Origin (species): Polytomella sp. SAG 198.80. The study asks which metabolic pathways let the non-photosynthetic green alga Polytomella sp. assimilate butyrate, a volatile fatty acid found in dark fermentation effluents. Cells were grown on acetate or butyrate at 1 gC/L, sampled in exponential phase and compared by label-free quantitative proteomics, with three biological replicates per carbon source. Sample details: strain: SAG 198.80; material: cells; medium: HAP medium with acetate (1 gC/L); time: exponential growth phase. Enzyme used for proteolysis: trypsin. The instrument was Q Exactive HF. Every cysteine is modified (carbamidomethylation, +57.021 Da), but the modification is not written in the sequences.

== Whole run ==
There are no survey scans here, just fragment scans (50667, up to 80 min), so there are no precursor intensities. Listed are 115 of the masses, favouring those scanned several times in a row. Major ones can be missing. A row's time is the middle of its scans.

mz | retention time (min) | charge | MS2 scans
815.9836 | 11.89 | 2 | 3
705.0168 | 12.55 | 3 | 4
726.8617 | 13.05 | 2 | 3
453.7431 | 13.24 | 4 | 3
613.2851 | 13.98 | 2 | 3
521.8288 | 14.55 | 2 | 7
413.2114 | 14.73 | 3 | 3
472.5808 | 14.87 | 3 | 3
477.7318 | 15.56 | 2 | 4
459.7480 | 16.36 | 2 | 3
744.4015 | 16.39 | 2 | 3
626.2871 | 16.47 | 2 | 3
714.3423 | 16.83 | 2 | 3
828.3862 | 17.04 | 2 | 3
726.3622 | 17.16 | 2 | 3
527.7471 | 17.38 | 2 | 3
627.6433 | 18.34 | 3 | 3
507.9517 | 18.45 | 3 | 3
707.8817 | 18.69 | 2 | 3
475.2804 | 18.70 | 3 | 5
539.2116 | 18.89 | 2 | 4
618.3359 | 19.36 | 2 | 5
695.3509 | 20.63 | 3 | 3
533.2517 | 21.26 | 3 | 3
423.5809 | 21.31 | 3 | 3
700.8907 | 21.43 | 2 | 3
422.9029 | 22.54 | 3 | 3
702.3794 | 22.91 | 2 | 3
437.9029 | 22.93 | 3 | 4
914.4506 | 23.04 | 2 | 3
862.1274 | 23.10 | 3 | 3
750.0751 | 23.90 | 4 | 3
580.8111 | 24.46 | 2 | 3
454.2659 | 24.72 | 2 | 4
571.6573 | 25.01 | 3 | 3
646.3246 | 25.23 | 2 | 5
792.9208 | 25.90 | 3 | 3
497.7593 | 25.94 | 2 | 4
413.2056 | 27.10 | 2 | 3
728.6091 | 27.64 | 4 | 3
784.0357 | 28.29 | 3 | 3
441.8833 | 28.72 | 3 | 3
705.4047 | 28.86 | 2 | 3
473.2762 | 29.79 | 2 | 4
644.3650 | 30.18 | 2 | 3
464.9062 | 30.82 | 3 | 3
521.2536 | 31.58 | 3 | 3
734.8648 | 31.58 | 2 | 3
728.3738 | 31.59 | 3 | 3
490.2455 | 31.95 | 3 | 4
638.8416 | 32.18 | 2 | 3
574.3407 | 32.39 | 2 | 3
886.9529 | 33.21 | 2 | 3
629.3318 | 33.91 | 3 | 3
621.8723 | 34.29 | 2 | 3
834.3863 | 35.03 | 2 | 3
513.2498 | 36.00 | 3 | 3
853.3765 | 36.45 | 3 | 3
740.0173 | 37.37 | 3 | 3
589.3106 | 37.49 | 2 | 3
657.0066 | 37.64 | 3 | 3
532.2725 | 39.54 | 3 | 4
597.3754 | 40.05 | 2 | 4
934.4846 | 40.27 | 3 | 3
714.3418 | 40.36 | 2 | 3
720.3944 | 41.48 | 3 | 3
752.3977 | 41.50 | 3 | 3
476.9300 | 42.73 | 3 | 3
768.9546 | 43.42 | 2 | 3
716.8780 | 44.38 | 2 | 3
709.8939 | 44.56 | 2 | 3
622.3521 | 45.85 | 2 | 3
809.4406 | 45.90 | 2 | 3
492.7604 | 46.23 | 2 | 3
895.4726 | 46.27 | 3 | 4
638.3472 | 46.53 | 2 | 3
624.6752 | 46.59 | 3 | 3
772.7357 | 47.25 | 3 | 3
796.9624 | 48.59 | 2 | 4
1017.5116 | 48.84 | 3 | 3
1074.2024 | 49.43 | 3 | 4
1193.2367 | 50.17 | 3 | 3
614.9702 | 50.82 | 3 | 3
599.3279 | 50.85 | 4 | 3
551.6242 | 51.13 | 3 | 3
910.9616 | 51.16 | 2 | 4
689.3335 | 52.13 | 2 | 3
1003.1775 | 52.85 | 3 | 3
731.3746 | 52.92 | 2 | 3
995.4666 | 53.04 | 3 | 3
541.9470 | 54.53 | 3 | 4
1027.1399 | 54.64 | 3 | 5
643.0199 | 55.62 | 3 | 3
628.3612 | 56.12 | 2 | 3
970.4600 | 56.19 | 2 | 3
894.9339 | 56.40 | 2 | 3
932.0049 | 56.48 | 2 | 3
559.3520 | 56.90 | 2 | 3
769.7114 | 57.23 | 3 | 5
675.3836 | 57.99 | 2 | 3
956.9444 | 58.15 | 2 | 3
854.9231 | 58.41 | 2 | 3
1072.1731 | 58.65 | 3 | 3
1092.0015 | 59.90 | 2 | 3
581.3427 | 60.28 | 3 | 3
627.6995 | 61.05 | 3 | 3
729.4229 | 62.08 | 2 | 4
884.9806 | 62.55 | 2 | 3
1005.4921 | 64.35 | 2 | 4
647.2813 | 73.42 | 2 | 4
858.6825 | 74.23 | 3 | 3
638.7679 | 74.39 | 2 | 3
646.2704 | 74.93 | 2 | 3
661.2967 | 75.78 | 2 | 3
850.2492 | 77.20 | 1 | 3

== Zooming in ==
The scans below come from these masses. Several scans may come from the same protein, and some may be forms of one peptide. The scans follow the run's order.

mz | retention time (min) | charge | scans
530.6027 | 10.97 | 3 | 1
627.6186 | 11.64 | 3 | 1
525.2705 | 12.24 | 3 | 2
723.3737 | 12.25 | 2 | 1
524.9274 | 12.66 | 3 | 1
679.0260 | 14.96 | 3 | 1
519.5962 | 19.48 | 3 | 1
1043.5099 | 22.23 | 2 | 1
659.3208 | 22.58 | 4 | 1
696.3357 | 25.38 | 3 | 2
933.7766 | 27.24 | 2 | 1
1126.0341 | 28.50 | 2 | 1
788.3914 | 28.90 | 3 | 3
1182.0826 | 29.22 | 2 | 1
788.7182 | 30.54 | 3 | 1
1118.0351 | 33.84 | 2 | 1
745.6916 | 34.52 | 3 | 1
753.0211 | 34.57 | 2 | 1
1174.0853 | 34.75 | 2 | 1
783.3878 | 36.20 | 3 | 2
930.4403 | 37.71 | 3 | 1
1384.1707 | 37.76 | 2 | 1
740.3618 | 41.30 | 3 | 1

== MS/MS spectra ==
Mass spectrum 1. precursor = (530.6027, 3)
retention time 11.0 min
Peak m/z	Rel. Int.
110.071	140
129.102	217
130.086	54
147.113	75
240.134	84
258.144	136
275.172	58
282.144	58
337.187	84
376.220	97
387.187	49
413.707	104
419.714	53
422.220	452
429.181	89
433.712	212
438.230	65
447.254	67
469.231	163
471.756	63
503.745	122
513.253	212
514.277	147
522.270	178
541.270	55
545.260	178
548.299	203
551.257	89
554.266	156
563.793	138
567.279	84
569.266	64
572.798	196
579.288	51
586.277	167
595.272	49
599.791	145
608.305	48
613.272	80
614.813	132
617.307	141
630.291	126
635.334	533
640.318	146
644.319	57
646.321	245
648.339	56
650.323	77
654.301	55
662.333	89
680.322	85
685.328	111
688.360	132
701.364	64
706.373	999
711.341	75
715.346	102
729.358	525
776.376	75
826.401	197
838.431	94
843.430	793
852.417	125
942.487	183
Sequence: QGLM[Oxidation]TTVHASTATQK
Probability correct: 99%
Other contenders: -
Protein: Glyceraldehyde-3-phosphate dehydrogenase (PPAR00522_LOCUS9514, A0A7S0V1G1, Polytomella parva)
Ions assigned: y1 (147.113), y2 (275.172), y3 (376.220), y4 (447.254), y5 (548.299), y6 (635.334), y7 (706.373), y8 (843.430), y8^2+ (422.220), y9 (942.487), y9^2+ (471.756), y10^2+ (522.270), y11^2+ (572.798), y12^2+ (646.321), y1-H2O (129.102), y1-NH3 (130.086), y2-NH3 (258.144), y7-H2O (688.360), y8-NH3 (826.401), y8-NH3^2+ (413.707), y11-H2O^2+ (563.793), b3-NH3 (282.144), b4-NH3 (429.181), b6-H2O (630.291), b7-H2O (729.358), b8-H2O^2+ (433.712), b9-H2O^2+ (469.231), immonium H (110.071)

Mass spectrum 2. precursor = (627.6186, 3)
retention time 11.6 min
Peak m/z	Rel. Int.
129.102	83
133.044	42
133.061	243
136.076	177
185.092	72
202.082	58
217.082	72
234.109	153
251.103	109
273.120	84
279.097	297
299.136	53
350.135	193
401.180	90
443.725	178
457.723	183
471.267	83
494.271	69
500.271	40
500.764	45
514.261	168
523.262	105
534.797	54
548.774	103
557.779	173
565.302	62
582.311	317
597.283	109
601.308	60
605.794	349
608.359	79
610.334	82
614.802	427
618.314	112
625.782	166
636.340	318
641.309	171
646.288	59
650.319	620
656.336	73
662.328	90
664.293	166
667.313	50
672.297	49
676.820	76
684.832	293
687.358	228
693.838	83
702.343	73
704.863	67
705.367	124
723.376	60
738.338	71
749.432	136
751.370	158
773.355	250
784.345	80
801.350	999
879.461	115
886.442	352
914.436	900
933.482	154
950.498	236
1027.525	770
Sequence: YDAAKDHIISNASCTTN
Probability correct: 99%
Other contenders: -
Protein: Glyceraldehyde-3-phosphate dehydrogenase (PPAR00522_LOCUS9514, A0A7S0V1G1, Polytomella parva)
Ions assigned: y1 (133.061), y2 (234.109), b2 (279.097), b3 (350.135), b6 (664.293), b7 (801.350), b7^2+ (401.180), b8 (914.436), b8^2+ (457.723), b9 (1027.525), b9^2+ (514.261), b10^2+ (557.779), b11^2+ (614.802), b12^2+ (650.319), b13^2+ (693.838), y2-NH3 (217.082), b6-H2O (646.288), b10-H2O^2+ (548.774), b11-H2O^2+ (605.794), b12-H2O^2+ (641.309), b13-H2O^2+ (684.832), a2 (251.103), a7 (773.355), a8 (886.442), internal SN (202.082), internal SNA (273.120), internal KDHI (494.271), immonium C(cam) (133.044), immonium Y (136.076)

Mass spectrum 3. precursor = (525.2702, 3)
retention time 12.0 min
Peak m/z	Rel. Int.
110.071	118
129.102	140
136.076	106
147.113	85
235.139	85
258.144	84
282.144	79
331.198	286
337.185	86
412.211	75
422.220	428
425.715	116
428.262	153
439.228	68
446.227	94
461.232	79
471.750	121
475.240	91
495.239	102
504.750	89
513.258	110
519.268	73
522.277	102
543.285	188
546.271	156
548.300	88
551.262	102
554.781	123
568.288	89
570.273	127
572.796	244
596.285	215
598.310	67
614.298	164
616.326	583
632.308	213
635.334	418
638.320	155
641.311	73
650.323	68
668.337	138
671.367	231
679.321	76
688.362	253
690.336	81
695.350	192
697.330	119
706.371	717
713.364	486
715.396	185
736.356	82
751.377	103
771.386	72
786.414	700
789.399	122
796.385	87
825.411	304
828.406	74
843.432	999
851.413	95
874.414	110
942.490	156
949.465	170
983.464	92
Relative to scan 1, this peptide measures about 16.00 Da lighter. Recurring here: that scan's y6, y7, y8, y8^2+, y9, y9^2+, y10^2+ and y11^2+. Shifted by that mass, divided by the ion's charge: scan 1's y12^2+ to 638.320.
Sequence: QGLMTTVHASTATQK
Probability correct: 99%
Other contenders: -
Protein: Glyceraldehyde-3-phosphate dehydrogenase (PPAR00522_LOCUS9514, A0A7S0V1G1, Polytomella parva)
Ions assigned: y1 (147.113), y5 (548.300), y6 (635.334), y7 (706.371), y8 (843.432), y8^2+ (422.220), y9 (942.490), y9^2+ (471.750), y10^2+ (522.277), y11^2+ (572.796), y12^2+ (638.320), b6 (632.308), b13^2+ (650.323), y1-H2O (129.102), y2-NH3 (258.144), y7-H2O (688.362), y8-H2O (825.411), b3-NH3 (282.144), b6-H2O (614.298), b7-H2O (713.364), b8-NH3 (851.413), b8-H2O^2+ (425.715), b9-H2O^2+ (461.232), b10-H2O^2+ (504.750), b13-H2O^2+ (641.311), p-H2O^3+ (519.268), internal TTVH (439.228), immonium H (110.071)
Further peaks fit a co-eluting peptide: TKTNGSTVAVGIDPSK (3+), giving b3 (331.198), y6 (616.326), b7 (690.336), y7 (715.396)

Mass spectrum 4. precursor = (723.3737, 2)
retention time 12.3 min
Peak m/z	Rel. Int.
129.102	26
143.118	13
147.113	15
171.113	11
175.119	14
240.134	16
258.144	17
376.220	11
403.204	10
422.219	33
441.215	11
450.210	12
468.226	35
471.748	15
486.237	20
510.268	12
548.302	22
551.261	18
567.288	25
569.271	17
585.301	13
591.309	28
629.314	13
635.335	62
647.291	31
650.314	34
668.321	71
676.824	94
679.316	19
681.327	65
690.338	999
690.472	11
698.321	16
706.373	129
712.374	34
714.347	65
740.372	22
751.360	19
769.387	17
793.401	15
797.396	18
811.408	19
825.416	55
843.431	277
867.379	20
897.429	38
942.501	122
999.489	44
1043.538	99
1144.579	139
Compared with scan 3, this peptide measures about 128.06 Da lighter. Shared peaks include scan 3's y1, y5, y6, y7, y8, y8^2+, y9 and y9^2+.
Sequence: GLMTTVHASTATQK
Probability correct: 99%
Other contenders: -
Protein: Glyceraldehyde-3-phosphate dehydrogenase (PPAR00522_LOCUS9514, A0A7S0V1G1, Polytomella parva)
Ions assigned: y1 (147.113), y3 (376.220), y5 (548.302), y6 (635.335), y7 (706.373), y8 (843.431), y8^2+ (422.219), y9 (942.501), y9^2+ (471.748), y10 (1043.538), y11 (1144.579), b2 (171.113), b4 (403.204), b7 (740.372), b8 (811.408), b10 (999.489), b13^2+ (650.314), y1-H2O (129.102), y2-NH3 (258.144), y8-H2O (825.416), y12-H2O^2+ (629.314), b5-H2O (486.237), b6-H2O (585.301), b8-H2O (793.401), a2 (143.118)

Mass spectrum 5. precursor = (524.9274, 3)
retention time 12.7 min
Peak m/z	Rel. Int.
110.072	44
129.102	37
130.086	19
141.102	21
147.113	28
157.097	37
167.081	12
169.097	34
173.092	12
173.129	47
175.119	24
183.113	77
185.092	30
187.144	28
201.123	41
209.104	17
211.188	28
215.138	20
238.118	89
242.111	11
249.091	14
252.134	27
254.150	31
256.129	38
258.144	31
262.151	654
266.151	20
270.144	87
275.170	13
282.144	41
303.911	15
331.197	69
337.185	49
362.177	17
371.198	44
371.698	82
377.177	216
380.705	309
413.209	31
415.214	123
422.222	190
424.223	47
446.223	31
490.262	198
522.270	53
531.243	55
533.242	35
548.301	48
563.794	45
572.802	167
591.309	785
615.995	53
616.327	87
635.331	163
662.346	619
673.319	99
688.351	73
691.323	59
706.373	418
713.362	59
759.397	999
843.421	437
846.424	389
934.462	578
Relative to scan 1, this peptide measures about 17.03 Da lighter. Recurring here: that scan's y2, y5, y6, y7, y8, y8^2+, y10^2+ and y11^2+.
Sequence: [Gln->pyro-Glu]-QGLM[Oxidation]TTVHASTATQK
Probability correct: 99%
Other contenders: -
Protein: Glyceraldehyde-3-phosphate dehydrogenase (PPAR00522_LOCUS9514, A0A7S0V1G1, Polytomella parva)
Ions assigned: y1 (147.113), y2 (275.170), y5 (548.301), y6 (635.331), y7 (706.373), y8 (843.421), y8^2+ (422.222), y10^2+ (522.270), y11^2+ (572.802), b3 (282.144), y1-H2O (129.102), y1-NH3 (130.086), y2-NH3 (258.144), y7-H2O (688.351), y8-H2O^2+ (413.209), y11-H2O^2+ (563.794), a3 (254.150), immonium H (110.072)

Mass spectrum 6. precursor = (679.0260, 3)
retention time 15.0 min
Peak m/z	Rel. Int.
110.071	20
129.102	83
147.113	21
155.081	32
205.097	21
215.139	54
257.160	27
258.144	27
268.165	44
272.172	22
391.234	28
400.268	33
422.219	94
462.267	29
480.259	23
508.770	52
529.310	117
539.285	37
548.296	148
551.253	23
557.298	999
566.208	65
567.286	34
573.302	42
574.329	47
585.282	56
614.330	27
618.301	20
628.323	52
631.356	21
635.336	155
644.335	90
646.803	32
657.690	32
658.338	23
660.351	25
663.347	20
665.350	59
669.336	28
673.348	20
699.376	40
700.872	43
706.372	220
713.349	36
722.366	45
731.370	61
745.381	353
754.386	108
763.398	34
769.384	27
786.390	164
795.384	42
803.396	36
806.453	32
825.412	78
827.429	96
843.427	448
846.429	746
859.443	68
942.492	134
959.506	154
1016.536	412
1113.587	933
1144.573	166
Relative to scan 1, the neutral mass is about 445.27 Da heavier. Recurring here: scan 1's y1, y5, y6, y7, y8, y8^2+ and y9.
Sequence: FGIKQGLM[Oxidation]TTVHASTATQK
Probability correct: 99%
Other contenders: -
Protein: Glyceraldehyde-3-phosphate dehydrogenase (PPAR00522_LOCUS9514, A0A7S0V1G1, Polytomella parva)
Ions assigned: y1 (147.113), y5 (548.296), y6 (635.336), y7 (706.372), y8 (843.427), y8^2+ (422.219), y9 (942.492), y14^2+ (731.370), y16^2+ (859.443), y16^3+ (573.302), b2 (205.097), b5 (574.329), b6 (631.356), b12^2+ (665.350), b13^2+ (700.872), y1-H2O (129.102), y2-H2O (257.160), y2-NH3 (258.144), y6-NH3 (618.301), y8-H2O (825.412), y14-CH4SO^2+ (699.376), y14-H2O^2+ (722.366), b5-NH3 (557.298), b6-NH3 (614.330), b15-NH3^2+ (786.390), p-CH4SO^3+ (657.690), p-NH3^3+ (673.348), immonium H (110.071)

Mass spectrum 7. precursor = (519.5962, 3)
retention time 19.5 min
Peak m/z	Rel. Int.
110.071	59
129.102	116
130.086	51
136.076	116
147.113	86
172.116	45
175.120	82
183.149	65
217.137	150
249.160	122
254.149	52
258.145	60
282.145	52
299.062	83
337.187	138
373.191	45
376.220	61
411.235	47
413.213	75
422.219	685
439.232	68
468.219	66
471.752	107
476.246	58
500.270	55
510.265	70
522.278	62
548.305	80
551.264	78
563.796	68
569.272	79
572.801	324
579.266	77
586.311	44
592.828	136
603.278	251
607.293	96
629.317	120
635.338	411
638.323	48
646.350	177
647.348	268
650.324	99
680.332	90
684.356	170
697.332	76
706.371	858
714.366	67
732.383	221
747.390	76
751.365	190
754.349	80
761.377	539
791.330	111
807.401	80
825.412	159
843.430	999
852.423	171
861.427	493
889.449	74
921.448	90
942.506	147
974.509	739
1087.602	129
Relative to scan 5, the neutral mass is about 15.99 Da lighter. The peaks in common include scan 5's y1, y5, y6, y7, y8, y8^2+, y10^2+ and y11^2+.
Sequence: [Gln->pyro-Glu]-QGLMTTVHASTATQK
Probability correct: 99%
Other contenders: -
Protein: Glyceraldehyde-3-phosphate dehydrogenase (PPAR00522_LOCUS9514, A0A7S0V1G1, Polytomella parva)
Ions assigned: y1 (147.113), y3 (376.220), y5 (548.305), y6 (635.338), y7 (706.371), y8 (843.430), y8^2+ (422.219), y9 (942.506), y9^2+ (471.752), y10^2+ (522.278), y11^2+ (572.801), y12^2+ (638.323), b3 (282.145), y1-H2O (129.102), y1-NH3 (130.086), y2-NH3 (258.145), y8-H2O (825.412), y8-H2O^2+ (413.213), y11-H2O^2+ (563.796), y12-H2O^2+ (629.317), y14-H2O^2+ (714.366), b7-NH3 (697.332), a3 (254.149), internal TTVH (439.232), immonium H (110.071)

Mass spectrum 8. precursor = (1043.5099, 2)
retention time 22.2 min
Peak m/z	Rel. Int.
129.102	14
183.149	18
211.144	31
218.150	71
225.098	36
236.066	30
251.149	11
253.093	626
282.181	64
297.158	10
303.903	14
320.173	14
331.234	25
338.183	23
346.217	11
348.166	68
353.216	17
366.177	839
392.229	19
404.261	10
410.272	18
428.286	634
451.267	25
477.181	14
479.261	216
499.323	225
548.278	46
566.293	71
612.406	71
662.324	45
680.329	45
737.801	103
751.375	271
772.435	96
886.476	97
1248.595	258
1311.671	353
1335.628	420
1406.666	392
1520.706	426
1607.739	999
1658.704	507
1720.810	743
Sequence: DHIISNASCTTNCLAPLAK
Probability correct: 99%
Other contenders: -
Protein: Glyceraldehyde-3-phosphate dehydrogenase (PPAR00522_LOCUS9514, A0A7S0V1G1, Polytomella parva)
Ions assigned: y2 (218.150), y3 (331.234), y4 (428.286), y5 (499.323), y6 (612.406), y7 (772.435), y8 (886.476), y11 (1248.595), y12 (1335.628), y13 (1406.666), y14 (1520.706), y15 (1607.739), y16 (1720.810), b2 (253.093), b3 (366.177), b4 (479.261), b5 (566.293), b6 (680.329), b7 (751.375), b13^2+ (737.801), b15 (1658.704), y1-H2O (129.102), y4-H2O (410.272), b3-H2O (348.166), b5-H2O (548.278), b6-H2O (662.324), a2 (225.098), a3 (338.183), a4 (451.267), internal PL-CO (183.149), internal PL (211.144), internal HI (251.149), internal LAP (282.181), internal APLA (353.216)

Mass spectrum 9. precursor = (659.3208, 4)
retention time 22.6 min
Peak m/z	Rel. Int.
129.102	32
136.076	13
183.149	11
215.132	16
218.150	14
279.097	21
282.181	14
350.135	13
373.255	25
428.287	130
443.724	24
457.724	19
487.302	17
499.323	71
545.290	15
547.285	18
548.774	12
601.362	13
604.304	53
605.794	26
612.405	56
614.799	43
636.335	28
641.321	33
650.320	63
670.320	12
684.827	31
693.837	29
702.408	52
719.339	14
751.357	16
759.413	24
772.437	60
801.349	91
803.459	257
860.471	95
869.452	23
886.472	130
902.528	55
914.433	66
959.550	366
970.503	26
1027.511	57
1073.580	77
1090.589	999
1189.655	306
Compared with scan 8, this peptide measures about 548.25 Da heavier. Recurring here: that scan's y2, y4, y5, y6, y7 and y8. Moved by the same mass: that scan's b2 to 801.349 (b7 here), b3 to 914.433 (b8 here), b4 to 1027.511 (b9 here).
Sequence: YDAAKDHIISNASCTTNCLAPLAK
Probability correct: 99%
Other contenders: -
Protein: Glyceraldehyde-3-phosphate dehydrogenase (PPAR00522_LOCUS9514, A0A7S0V1G1, Polytomella parva)
Ions assigned: y2 (218.150), y4 (428.287), y5 (499.323), y6 (612.405), y7 (772.437), y8 (886.472), b2 (279.097), b3 (350.135), b7 (801.349), b8 (914.433), b8^2+ (457.724), b9 (1027.511), b11^2+ (614.799), b12^2+ (650.320), b13^2+ (693.837), y1-H2O (129.102), y8-NH3 (869.452), y9-NH3 (970.503), b10-H2O^2+ (548.774), b11-H2O^2+ (605.794), b12-H2O^2+ (641.321), b13-H2O^2+ (684.827), internal LAP (282.181), immonium Y (136.076)
Further peaks fit a co-eluting peptide: KVMGVTTLDVVR (2+), giving y3 (373.255), y5 (601.362), y6 (702.408), y7 (803.459), y8 (902.528), y9 (959.550), y10 (1090.589), y11 (1189.655)

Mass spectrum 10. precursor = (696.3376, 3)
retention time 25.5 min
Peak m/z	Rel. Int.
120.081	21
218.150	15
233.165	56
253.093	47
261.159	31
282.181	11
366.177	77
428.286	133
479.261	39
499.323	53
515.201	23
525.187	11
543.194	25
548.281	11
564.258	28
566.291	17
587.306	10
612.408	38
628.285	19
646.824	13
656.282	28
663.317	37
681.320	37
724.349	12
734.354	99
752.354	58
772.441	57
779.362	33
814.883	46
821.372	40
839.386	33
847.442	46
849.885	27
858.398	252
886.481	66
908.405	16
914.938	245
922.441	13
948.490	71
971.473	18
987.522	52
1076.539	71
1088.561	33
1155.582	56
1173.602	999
Compared with scan 8, the neutral mass is about 0.99 Da heavier. The peaks in common include that scan's b4, b5, y2, y4, y5, y6, y7 and y8. Shifted by that mass: scan 8's b6 to 681.320, b7 to 752.354.
Sequence: DHIISN[Deamidated]ASCTTNCLAPLAK
Probability correct: 99%
Other contenders: -
Protein: Glyceraldehyde-3-phosphate dehydrogenase (PPAR00522_LOCUS9514, A0A7S0V1G1, Polytomella parva)
Ions assigned: y2 (218.150), y4 (428.286), y5 (499.323), y6 (612.408), y7 (772.441), y8 (886.481), y9 (987.522), b2 (253.093), b3 (366.177), b4 (479.261), b5 (566.291), b6 (681.320), b7 (752.354), b8 (839.386), b5-H2O (548.281), b7-H2O (734.354), b8-H2O (821.372), internal LAP (282.181)

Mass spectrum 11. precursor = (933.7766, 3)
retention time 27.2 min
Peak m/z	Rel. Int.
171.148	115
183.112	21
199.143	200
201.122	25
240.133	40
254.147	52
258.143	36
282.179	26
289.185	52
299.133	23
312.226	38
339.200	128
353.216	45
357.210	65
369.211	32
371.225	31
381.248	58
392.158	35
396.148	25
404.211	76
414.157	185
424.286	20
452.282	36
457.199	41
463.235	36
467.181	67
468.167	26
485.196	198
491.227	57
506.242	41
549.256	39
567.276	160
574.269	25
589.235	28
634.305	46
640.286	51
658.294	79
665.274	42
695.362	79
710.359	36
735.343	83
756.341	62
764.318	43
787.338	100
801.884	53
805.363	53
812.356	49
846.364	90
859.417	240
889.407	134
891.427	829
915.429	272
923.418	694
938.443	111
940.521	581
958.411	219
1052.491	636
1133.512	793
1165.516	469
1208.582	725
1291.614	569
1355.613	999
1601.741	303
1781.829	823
Sequence: VVISAPSNDAPM[Oxidation]FVM[Oxidation]GVNNEKYDAAK
Probability correct: 99%
Other contenders: -
Protein: Glyceraldehyde-3-phosphate dehydrogenase (PPAR00522_LOCUS9514, A0A7S0V1G1, Polytomella parva)
Ions assigned: y3 (289.185), y4 (404.211), y5 (567.276), y6 (695.362), y8 (938.443), y9 (1052.491), y11 (1208.582), y12 (1355.613), y14 (1601.741), y16^2+ (923.418), y21^2+ (1165.516), b2 (199.143), b3 (312.226), y2-NH3 (201.122), y5-H2O (549.256), y12-CH4SO (1291.614), y16-CH4SO (1781.829), y16-CH4SO^2+ (891.427), y21-CH4SO^2+ (1133.512), b4-H2O (381.248), b5-H2O (452.282), a2 (171.148), internal EK-H2O (240.133), internal EK (258.143), internal PSN (299.133), internal ISAP (369.211), internal VISA (371.225), internal PM[Oxidation]F (392.158), internal PSND (414.157), internal VNNE (457.199), internal PSNDA (485.196), internal PM[Oxidation]FV (491.227)

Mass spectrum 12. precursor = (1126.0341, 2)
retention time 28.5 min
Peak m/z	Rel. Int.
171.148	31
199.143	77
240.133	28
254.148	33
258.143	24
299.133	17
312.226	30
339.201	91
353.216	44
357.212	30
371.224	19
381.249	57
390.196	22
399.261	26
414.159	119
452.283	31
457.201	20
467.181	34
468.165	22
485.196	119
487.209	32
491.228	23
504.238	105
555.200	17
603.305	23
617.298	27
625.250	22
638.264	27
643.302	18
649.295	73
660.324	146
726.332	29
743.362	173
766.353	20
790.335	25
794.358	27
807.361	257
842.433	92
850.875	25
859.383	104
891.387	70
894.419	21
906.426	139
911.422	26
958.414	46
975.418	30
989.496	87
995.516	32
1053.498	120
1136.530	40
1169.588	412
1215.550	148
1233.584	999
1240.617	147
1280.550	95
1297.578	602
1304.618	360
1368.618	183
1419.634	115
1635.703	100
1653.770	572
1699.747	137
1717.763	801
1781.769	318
Against scan 11, this peptide measures about 548.25 Da lighter. Shared peaks include that scan's b2 and b3. Shifted by that mass: scan 11's y8 to 390.196 (y3 here), y9 to 504.238 (y4 here), y11 to 660.324 (y6 here), y12 to 807.361 (y7 here), y14 to 1053.498 (y9 here).
Sequence: VVISAPSNDAPM[Oxidation]FVM[Oxidation]GVNNEK
Probability correct: 99%
Other contenders: -
Protein: Glyceraldehyde-3-phosphate dehydrogenase (PPAR00522_LOCUS9514, A0A7S0V1G1, Polytomella parva)
Ions assigned: y3 (390.196), y4 (504.238), y5 (603.305), y6 (660.324), y7 (807.361), y8 (906.426), y9 (1053.498), y11 (1297.578), y11^2+ (649.295), y12 (1368.618), y16 (1781.769), y16^2+ (891.387), b2 (199.143), b3 (312.226), b4 (399.261), y2-H2O (258.143), y4-NH3 (487.209), y6-NH3 (643.302), y7-CH4SO (743.362), y7-NH3 (790.335), y8-CH4SO (842.433), y9-CH4SO (989.496), y10-CH4SO (1136.530), y11-CH4SO (1233.584), y11-NH3 (1280.550), y11-CH4SO^2+ (617.298), y12-CH4SO (1304.618), y16-CH4SO (1717.763), b4-H2O (381.249), b5-H2O (452.283), a2 (171.148), internal PSN (299.133), internal VISA (371.224), internal PSND (414.159), internal VNNE (457.201), internal PSNDA (485.196), internal PM[Oxidation]FV (491.228), internal PM[Oxidation]FVM[Oxidation] (638.264)

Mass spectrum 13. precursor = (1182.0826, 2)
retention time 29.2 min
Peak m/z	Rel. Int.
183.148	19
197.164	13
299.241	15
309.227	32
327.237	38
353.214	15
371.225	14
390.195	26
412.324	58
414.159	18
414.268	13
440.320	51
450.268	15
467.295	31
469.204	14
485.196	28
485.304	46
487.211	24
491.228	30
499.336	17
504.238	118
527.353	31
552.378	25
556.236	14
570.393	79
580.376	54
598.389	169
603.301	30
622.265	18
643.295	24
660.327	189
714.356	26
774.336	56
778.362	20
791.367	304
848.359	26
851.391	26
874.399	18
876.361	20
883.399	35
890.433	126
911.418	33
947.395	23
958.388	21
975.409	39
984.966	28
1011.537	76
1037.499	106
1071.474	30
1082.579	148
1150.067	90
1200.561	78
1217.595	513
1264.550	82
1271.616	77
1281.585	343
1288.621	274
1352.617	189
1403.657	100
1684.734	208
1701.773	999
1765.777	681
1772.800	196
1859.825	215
Against scan 12, this peptide measures about 112.10 Da heavier. Recurring here: that scan's y3, y4, y5 and y6.
Sequence: KVVISAPSNDAPM[Oxidation]FVMGVNNEK
Probability correct: 99%
Other contenders: -
Protein: Glyceraldehyde-3-phosphate dehydrogenase (PPAR00522_LOCUS9514, A0A7S0V1G1, Polytomella parva)
Ions assigned: y3 (390.195), y4 (504.238), y5 (603.301), y6 (660.327), y7 (791.367), y8 (890.433), y9 (1037.499), y11 (1281.585), y12 (1352.617), y16 (1765.777), y16^2+ (883.399), b3 (327.237), b4 (440.320), b5 (527.353), b6 (598.389), b10 (1011.537), b11 (1082.579), y4-NH3 (487.211), y6-NH3 (643.295), y7-NH3 (774.336), y11-CH4SO (1217.595), y11-NH3 (1264.550), y12-CH4SO (1288.621), y13-CH4SO (1403.657), y16-CH4SO (1701.773), y16-CH4SO^2+ (851.391), b3-H2O (309.227), b6-H2O (580.376), a3 (299.241), a4 (412.324), a6 (570.393), internal VISA (371.225), internal PSND (414.159), internal PSNDA (485.196), internal PM[Oxidation]FV (491.228), internal PM[Oxidation]FVM (622.265)

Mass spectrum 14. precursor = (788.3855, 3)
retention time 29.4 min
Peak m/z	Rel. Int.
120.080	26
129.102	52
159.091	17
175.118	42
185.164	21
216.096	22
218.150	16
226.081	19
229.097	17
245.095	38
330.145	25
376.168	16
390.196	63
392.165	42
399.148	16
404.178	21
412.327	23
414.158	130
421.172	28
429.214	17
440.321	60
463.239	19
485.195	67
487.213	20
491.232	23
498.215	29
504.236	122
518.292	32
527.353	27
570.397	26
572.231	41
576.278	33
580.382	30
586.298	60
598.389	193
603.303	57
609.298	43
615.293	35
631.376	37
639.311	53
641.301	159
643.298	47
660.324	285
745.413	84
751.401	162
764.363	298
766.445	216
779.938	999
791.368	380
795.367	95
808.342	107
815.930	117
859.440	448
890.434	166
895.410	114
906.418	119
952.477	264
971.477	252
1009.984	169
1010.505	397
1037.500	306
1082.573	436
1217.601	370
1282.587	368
Same neutral mass as scan 13, at another charge and at about the same time. Recurring here: scan 13's b11, y3, y4, y5, y6, y7, y8 and y9.
Sequence: KVVISAPSNDAPM[Oxidation]FVMGVNNEK
Probability correct: 99%
Other contenders: -
Protein: Glyceraldehyde-3-phosphate dehydrogenase (PPAR00522_LOCUS9514, A0A7S0V1G1, Polytomella parva)
Ions assigned: y3 (390.196), y4 (504.236), y5 (603.303), y6 (660.324), y7 (791.368), y8 (890.434), y9 (1037.500), y11^2+ (641.301), b4 (440.321), b5 (527.353), b6 (598.389), b11 (1082.573), y1-H2O (129.102), y4-NH3 (487.213), y6-NH3 (643.298), y11-CH4SO^2+ (609.298), b6-H2O (580.382), a4 (412.327), a6 (570.397), internal PSND (414.158), internal PSNDA (485.195), internal PM[Oxidation]FV (491.232), immonium F (120.080)

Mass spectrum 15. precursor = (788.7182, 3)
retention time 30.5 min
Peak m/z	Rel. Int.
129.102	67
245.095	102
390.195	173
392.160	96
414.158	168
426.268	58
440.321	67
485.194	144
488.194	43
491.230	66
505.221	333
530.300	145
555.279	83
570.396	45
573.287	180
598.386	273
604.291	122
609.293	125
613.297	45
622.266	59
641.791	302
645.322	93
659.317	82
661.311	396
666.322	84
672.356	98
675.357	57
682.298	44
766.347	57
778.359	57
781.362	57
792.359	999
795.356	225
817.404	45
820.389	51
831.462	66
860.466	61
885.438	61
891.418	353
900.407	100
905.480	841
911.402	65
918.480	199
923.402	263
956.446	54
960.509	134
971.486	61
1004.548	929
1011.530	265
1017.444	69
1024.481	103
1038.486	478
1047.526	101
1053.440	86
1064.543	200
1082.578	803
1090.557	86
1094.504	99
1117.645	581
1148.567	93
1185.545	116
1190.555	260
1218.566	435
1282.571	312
Against scan 13, this peptide measures about 0.98 Da heavier. The peaks in common include that scan's b4, b6, b10, b11 and y3. Moved by the same mass: that scan's y4 to 505.221, y5 to 604.291, y6 to 661.311, y7 to 792.359, y8 to 891.418.
Sequence: KVVISAPSNDAPM[Oxidation]FVMGVN[Deamidated]NEK
Probability correct: 95%
Other contenders: -
Protein: Glyceraldehyde-3-phosphate dehydrogenase (PPAR00522_LOCUS9514, A0A7S0V1G1, Polytomella parva)
Ions assigned: y3 (390.195), y4 (505.221), y5 (604.291), y6 (661.311), y7 (792.359), y8 (891.418), y9 (1038.486), y11 (1282.571), y11^2+ (641.791), b4 (440.321), b6 (598.386), b10 (1011.530), b11 (1082.578), y1-H2O (129.102), y4-NH3 (488.194), a6 (570.396), internal PM[Oxidation] (245.095), internal PM[Oxidation]F (392.160), internal PSND (414.158), internal PSNDA (485.194), internal PM[Oxidation]FV (491.230), internal PM[Oxidation]FVM (622.266)

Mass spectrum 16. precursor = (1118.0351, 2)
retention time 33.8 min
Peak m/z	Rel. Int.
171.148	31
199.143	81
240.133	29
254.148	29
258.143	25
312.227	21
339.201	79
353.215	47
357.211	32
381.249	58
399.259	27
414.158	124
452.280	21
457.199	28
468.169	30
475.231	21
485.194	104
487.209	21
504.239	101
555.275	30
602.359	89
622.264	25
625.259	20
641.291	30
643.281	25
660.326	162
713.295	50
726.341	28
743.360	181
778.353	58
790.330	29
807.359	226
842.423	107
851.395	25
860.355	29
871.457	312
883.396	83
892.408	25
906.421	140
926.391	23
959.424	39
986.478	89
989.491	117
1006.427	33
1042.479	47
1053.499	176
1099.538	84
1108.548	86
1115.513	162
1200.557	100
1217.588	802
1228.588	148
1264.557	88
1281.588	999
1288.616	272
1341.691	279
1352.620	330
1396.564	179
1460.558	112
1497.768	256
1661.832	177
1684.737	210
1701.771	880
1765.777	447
Compared with scan 12, the neutral mass is about 16.00 Da lighter. Shared peaks include that scan's b2, b3, b4, y4, y6, y7, y8 and y9. Moved by the same mass, divided by the ion's charge: scan 12's y11 to 1281.588, y11^2+ to 641.291, y12 to 1352.620, y16 to 1765.777, y16^2+ to 883.396.
Sequence: VVISAPSNDAPMFVM[Oxidation]GVNNEK
Probability correct: 99%
Other contenders: -
Protein: Glyceraldehyde-3-phosphate dehydrogenase (PPAR00522_LOCUS9514, A0A7S0V1G1, Polytomella parva)
Ions assigned: y4 (504.239), y6 (660.326), y7 (807.359), y8 (906.421), y9 (1053.499), y11 (1281.588), y11^2+ (641.291), y12 (1352.620), y16 (1765.777), y16^2+ (883.396), b2 (199.143), b3 (312.227), b4 (399.259), y2-H2O (258.143), y4-NH3 (487.209), y7-CH4SO (743.360), y7-NH3 (790.330), y11-CH4SO (1217.588), y11-NH3 (1264.557), y16-CH4SO (1701.771), y16-CH4SO^2+ (851.395), b4-H2O (381.249), b5-H2O (452.280), a2 (171.148), internal PSND (414.158), internal VNNE (457.199), internal PMFV (475.231), internal PSNDA (485.194), internal PMFVM[Oxidation] (622.264)

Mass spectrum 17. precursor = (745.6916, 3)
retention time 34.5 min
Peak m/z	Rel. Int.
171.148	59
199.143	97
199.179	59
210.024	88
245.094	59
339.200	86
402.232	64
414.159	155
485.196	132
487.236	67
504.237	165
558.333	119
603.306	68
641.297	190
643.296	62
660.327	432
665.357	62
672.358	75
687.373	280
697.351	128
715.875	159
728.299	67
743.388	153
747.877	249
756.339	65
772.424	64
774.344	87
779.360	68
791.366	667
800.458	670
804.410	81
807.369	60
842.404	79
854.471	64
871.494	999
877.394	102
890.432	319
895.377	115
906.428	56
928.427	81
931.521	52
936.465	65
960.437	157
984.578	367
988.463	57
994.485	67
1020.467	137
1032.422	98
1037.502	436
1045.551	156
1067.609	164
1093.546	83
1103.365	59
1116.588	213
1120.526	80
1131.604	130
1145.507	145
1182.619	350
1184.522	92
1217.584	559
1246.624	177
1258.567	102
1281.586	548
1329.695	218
The same neutral mass as scan 16, in a different charge state. A modification may sit on another residue here, which would move the fragments between the two sites. The peaks in common include scan 16's b2, y4, y6, y11 and y11^2+.
Sequence: VVISAPSNDAPM[Oxidation]FVMGVNNEK
Probability correct: 90%
Other contenders: -
Protein: Glyceraldehyde-3-phosphate dehydrogenase (PPAR00522_LOCUS9514, A0A7S0V1G1, Polytomella parva)
Ions assigned: y4 (504.237), y5 (603.306), y6 (660.327), y7 (791.366), y8 (890.432), y9 (1037.502), y11 (1281.586), y11^2+ (641.297), b2 (199.143), y6-NH3 (643.296), y7-NH3 (774.344), y9-NH3 (1020.467), y11-CH4SO (1217.584), b10-H2O (936.465), a2 (171.148), internal PSND (414.159), internal PSNDA (485.196)

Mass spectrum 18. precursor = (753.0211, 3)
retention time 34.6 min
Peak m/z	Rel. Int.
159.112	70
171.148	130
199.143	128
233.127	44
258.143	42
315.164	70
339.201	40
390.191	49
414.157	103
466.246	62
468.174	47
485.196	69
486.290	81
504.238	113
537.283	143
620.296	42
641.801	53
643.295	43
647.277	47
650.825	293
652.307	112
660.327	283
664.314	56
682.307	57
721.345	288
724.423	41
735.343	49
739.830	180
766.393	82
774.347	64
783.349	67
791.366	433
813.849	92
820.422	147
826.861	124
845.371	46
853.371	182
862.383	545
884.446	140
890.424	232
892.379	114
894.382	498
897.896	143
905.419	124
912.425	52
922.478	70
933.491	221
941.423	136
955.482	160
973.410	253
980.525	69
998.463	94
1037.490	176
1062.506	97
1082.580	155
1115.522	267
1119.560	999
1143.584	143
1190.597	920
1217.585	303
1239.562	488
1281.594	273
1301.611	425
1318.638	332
Against scan 12, the neutral mass is about 5.99 Da heavier. Recurring here: that scan's b2, y3, y4 and y6. Moved by the same mass, divided by the ion's charge: scan 12's y16^2+ to 894.382.
Sequence: VVISAPSNDAPM[Oxidation]FVMGVNNEK with a sodium ion in place of a proton (+21.982 Da); the site is not settled
Probability correct: 90%
Other contenders: -
Protein: Glyceraldehyde-3-phosphate dehydrogenase (PPAR00522_LOCUS9514, A0A7S0V1G1, Polytomella parva)
Ions assigned: y3 (390.191), y4 (504.238), y6 (660.327), y7 (791.366), y8 (890.424), y9 (1037.490), y11 (1281.594), y16^2+ (894.382), y18^2+ (973.410), b2 (199.143), b9 (905.419), y2-H2O (258.143), y6-NH3 (643.295), y7-NH3 (774.347), y11-CH4SO (1217.585), y16-CH4SO^2+ (862.383), y18-CH4SO^2+ (941.423), a2 (171.148)

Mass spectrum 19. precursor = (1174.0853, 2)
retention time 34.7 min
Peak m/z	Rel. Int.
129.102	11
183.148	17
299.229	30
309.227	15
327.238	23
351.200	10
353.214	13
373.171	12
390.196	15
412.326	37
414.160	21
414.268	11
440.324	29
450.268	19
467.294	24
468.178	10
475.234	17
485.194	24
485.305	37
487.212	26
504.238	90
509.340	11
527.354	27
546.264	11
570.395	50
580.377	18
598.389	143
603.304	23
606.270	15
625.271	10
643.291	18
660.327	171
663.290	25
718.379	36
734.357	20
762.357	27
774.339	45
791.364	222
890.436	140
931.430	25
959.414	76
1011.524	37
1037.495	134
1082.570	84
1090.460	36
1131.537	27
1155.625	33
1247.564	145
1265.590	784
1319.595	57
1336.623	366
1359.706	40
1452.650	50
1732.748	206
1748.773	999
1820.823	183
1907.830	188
Compared with scan 14, the neutral mass is about 15.98 Da lighter. Shared peaks include scan 14's b11, y3, y4, y5, y6, y7, y8 and y9.
Sequence: KVVISAPSNDAPMFVMGVNNEK
Probability correct: 99%
Other contenders: -
Protein: Glyceraldehyde-3-phosphate dehydrogenase (PPAR00522_LOCUS9514, A0A7S0V1G1, Polytomella parva)
Ions assigned: y3 (390.196), y4 (504.238), y5 (603.304), y6 (660.327), y7 (791.364), y8 (890.436), y9 (1037.495), y11 (1265.590), y12 (1336.623), y17 (1820.823), y18 (1907.830), b3 (327.238), b4 (440.324), b5 (527.354), b6 (598.389), b10 (1011.524), b11 (1082.570), y1-H2O (129.102), y3-NH3 (373.171), y4-NH3 (487.212), y6-NH3 (643.291), y7-NH3 (774.339), y11-H2O (1247.564), y12-NH3 (1319.595), y16-NH3 (1732.748), b3-H2O (309.227), b5-H2O (509.340), b6-H2O (580.377), a4 (412.326), a6 (570.395), internal PSND (414.160), internal PMFV (475.234), internal PSNDA (485.194), internal PMFVM (606.270), internal PMFVMG (663.290)

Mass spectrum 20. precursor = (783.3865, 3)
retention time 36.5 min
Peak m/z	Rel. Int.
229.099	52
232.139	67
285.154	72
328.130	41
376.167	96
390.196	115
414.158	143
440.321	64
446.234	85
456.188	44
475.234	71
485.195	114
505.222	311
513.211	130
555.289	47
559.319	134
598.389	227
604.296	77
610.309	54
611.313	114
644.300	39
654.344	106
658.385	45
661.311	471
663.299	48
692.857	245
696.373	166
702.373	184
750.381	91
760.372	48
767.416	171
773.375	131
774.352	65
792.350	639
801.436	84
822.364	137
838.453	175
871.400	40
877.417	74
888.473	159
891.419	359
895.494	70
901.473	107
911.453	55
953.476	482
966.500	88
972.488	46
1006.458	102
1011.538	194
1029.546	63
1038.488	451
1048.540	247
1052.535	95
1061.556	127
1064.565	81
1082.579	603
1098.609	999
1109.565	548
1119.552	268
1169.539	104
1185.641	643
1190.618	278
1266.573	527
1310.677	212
Compared with scan 19, the neutral mass is about 0.98 Da heavier. The peaks in common include scan 19's b4, b6, b10, b11 and y3. Moved by the same mass: that scan's y4 to 505.222, y5 to 604.296, y6 to 661.311, y7 to 792.350, y8 to 891.419.
Sequence: KVVISAPSNDAPMFVMGVN[Deamidated]NEK
Probability correct: 90%
Other contenders: KVVISAPSNDAPMFVMGVNN[Deamidated]EK (confidence 10%)
The peaks do not settle the modification site.
Protein: Glyceraldehyde-3-phosphate dehydrogenase (PPAR00522_LOCUS9514, A0A7S0V1G1, Polytomella parva)
Ions assigned, assuming the first: y3 (390.196), y4 (505.222), y5 (604.296), y6 (661.311), y7 (792.350), y8 (891.419), y9 (1038.488), y11 (1266.573), b4 (440.321), b6 (598.389), b10 (1011.538), b11 (1082.579), b13 (1310.677), b11-H2O (1064.565), internal PMF (376.167), internal PSND (414.158), internal PMFV (475.234), internal PSNDA (485.195), internal PMFVMG (663.299)

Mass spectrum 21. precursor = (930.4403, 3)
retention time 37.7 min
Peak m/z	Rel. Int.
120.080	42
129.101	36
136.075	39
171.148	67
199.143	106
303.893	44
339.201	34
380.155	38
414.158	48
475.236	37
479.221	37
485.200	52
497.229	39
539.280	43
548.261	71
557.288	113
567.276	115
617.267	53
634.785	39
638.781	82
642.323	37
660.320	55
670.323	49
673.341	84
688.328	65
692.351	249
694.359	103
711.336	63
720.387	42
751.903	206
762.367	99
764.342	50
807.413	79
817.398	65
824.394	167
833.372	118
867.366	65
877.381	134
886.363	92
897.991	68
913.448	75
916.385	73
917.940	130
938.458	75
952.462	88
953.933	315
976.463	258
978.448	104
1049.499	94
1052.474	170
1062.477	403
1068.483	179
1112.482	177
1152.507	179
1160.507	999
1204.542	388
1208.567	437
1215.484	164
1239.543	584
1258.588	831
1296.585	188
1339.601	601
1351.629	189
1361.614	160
Sequence: VVISAPSNDAPMFVMGVNNEKYDAAK + a sodium ion in place of a proton (+21.982 Da) (site open)
Probability correct: 40%
Other contenders: something unlisted (confidence 60%)
Protein: Glyceraldehyde-3-phosphate dehydrogenase (PPAR00522_LOCUS9514, A0A7S0V1G1, Polytomella parva), if the peptide is right
Ions assigned: y5 (567.276), y7 (824.394), y8 (938.458), y9 (1052.474), y11 (1208.567), y12 (1339.601), y12^2+ (670.323), y19^2+ (1068.483), y21^2+ (1160.507), y23^2+ (1239.543), b2 (199.143), b10 (976.463), b12 (1204.542), b13 (1351.629), y1-H2O (129.101), y13-NH3^2+ (711.336), a2 (171.148), internal PMFV (475.236), immonium F (120.080), immonium Y (136.075)

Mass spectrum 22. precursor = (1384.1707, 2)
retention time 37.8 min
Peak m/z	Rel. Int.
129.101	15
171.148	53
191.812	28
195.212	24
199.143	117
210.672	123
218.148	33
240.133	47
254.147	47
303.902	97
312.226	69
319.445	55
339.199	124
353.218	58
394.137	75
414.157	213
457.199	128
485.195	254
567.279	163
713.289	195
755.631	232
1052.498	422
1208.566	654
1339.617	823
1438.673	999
Compared with scan 11, this peptide measures about 31.98 Da lighter. The peaks in common include scan 11's b2, b3, y5, y9 and y11.
Sequence: VVISAPSNDAPMFVMGVNNEKYDAAK
Probability correct: 90%
Other contenders: -
Protein: Glyceraldehyde-3-phosphate dehydrogenase (PPAR00522_LOCUS9514, A0A7S0V1G1, Polytomella parva)
Ions assigned: y2 (218.148), y5 (567.279), y9 (1052.498), y11 (1208.566), y12 (1339.617), y13 (1438.673), b2 (199.143), b3 (312.226), y1-H2O (129.101), a2 (171.148), internal PSND (414.157), internal VNNE (457.199), internal PSNDA (485.195)

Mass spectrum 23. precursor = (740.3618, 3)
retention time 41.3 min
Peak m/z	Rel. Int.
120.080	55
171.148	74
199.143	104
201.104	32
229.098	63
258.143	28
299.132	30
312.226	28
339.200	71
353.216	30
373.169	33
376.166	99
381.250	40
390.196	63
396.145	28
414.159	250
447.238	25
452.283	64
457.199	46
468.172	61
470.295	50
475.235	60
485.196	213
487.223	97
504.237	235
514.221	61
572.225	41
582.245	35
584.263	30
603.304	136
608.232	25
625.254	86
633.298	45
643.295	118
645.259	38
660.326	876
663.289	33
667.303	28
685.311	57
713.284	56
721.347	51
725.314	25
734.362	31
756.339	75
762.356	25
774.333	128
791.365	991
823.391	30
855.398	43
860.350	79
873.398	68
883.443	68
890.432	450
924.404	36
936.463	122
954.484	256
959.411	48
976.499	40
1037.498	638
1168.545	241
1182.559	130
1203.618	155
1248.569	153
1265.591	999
Compared with scan 17, this peptide measures about 15.99 Da lighter. Shared peaks include scan 17's b2, y4, y5, y6, y7, y8 and y9. Shifted by that mass, divided by the ion's charge: that scan's y11 to 1265.591, y11^2+ to 633.298.
Sequence: VVISAPSNDAPMFVMGVNNEK
Probability correct: 99%
Other contenders: -
Protein: Glyceraldehyde-3-phosphate dehydrogenase (PPAR00522_LOCUS9514, A0A7S0V1G1, Polytomella parva)
Ions assigned: y3 (390.196), y4 (504.237), y5 (603.304), y6 (660.326), y7 (791.365), y8 (890.432), y9 (1037.498), y10 (1168.545), y11 (1265.591), y11^2+ (633.298), b2 (199.143), b3 (312.226), b5 (470.295), b9 (883.443), b10 (954.484), b12 (1182.559), y2-H2O (258.143), y3-NH3 (373.169), y6-NH3 (643.295), y7-NH3 (774.333), y8-NH3 (873.398), y11-NH3 (1248.569), b4-H2O (381.250), b5-H2O (452.283), b10-H2O (936.463), a2 (171.148), p-H2O^3+ (734.362), internal PM-CO (201.104), internal PM (229.098), internal PSN (299.132), internal PMF (376.166), internal PSND (414.159), internal VNNE (457.199), internal PMFV (475.235), internal PSNDA (485.196), internal PSNDAP (582.245), immonium F (120.080)

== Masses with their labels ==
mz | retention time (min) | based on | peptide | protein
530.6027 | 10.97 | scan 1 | QGLM[Oxidation]TTVHASTATQK | Glyceraldehyde-3-phosphate dehydrogenase (A0A7S0V1G1)
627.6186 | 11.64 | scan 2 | YDAAKDHIISNASCTTN | Glyceraldehyde-3-phosphate dehydrogenase (A0A7S0V1G1)
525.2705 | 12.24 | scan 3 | QGLMTTVHASTATQK | Glyceraldehyde-3-phosphate dehydrogenase (A0A7S0V1G1)
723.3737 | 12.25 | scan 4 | GLMTTVHASTATQK | Glyceraldehyde-3-phosphate dehydrogenase (A0A7S0V1G1)
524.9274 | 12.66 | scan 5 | [Gln->pyro-Glu]-QGLM[Oxidation]TTVHASTATQK | Glyceraldehyde-3-phosphate dehydrogenase (A0A7S0V1G1)
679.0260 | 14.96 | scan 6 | FGIKQGLM[Oxidation]TTVHASTATQK | Glyceraldehyde-3-phosphate dehydrogenase (A0A7S0V1G1)
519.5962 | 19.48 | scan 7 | [Gln->pyro-Glu]-QGLMTTVHASTATQK | Glyceraldehyde-3-phosphate dehydrogenase (A0A7S0V1G1)
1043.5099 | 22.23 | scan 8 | DHIISNASCTTNCLAPLAK | Glyceraldehyde-3-phosphate dehydrogenase (A0A7S0V1G1)
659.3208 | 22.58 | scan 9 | YDAAKDHIISNASCTTNCLAPLAK | Glyceraldehyde-3-phosphate dehydrogenase (A0A7S0V1G1)
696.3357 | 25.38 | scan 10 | DHIISN[Deamidated]ASCTTNCLAPLAK | Glyceraldehyde-3-phosphate dehydrogenase (A0A7S0V1G1)
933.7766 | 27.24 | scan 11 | VVISAPSNDAPM[Oxidation]FVM[Oxidation]GVNNEKYDAAK | Glyceraldehyde-3-phosphate dehydrogenase (A0A7S0V1G1)
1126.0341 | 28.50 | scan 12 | VVISAPSNDAPM[Oxidation]FVM[Oxidation]GVNNEK | Glyceraldehyde-3-phosphate dehydrogenase (A0A7S0V1G1)
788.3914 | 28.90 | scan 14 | KVVISAPSNDAPM[Oxidation]FVMGVNNEK | Glyceraldehyde-3-phosphate dehydrogenase (A0A7S0V1G1)
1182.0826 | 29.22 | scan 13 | KVVISAPSNDAPM[Oxidation]FVMGVNNEK | Glyceraldehyde-3-phosphate dehydrogenase (A0A7S0V1G1)
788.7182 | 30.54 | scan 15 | KVVISAPSNDAPM[Oxidation]FVMGVN[Deamidated]NEK | Glyceraldehyde-3-phosphate dehydrogenase (A0A7S0V1G1)
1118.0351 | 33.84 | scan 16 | VVISAPSNDAPMFVM[Oxidation]GVNNEK | Glyceraldehyde-3-phosphate dehydrogenase (A0A7S0V1G1)
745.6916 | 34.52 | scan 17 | VVISAPSNDAPM[Oxidation]FVMGVNNEK | Glyceraldehyde-3-phosphate dehydrogenase (A0A7S0V1G1)
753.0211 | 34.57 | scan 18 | VVISAPSNDAPM[Oxidation]FVMGVNNEK with a sodium ion in place of a proton (+21.982 Da) (unlocalised) | Glyceraldehyde-3-phosphate dehydrogenase (A0A7S0V1G1)
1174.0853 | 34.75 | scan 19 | KVVISAPSNDAPMFVMGVNNEK | Glyceraldehyde-3-phosphate dehydrogenase (A0A7S0V1G1)
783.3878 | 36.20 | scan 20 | KVVISAPSNDAPMFVMGVN[Deamidated]NEK (site uncertain) | Glyceraldehyde-3-phosphate dehydrogenase (A0A7S0V1G1)
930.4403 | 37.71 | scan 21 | VVISAPSNDAPMFVMGVNNEKYDAAK and a sodium ion in place of a proton (+21.982 Da), position not fixed by the fragments (only a guess) | Glyceraldehyde-3-phosphate dehydrogenase (A0A7S0V1G1), if the peptide is right
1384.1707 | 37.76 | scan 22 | VVISAPSNDAPMFVMGVNNEKYDAAK | Glyceraldehyde-3-phosphate dehydrogenase (A0A7S0V1G1)
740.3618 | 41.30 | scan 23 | VVISAPSNDAPMFVMGVNNEK | Glyceraldehyde-3-phosphate dehydrogenase (A0A7S0V1G1)

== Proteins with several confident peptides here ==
- Scans 1, 2, 3, 4, 5, 6, 7, 8, 9, 10, 11, 12, 13, 14, 15, 16, 17, 18, 19, 20, 22 and 23: 9 peptides of Glyceraldehyde-3-phosphate dehydrogenase (PPAR00522_LOCUS9514, A0A7S0V1G1, Polytomella parva). These scans cover residues 145-190 and 196-214 of its 366 residues. Scan 21 may belong here too.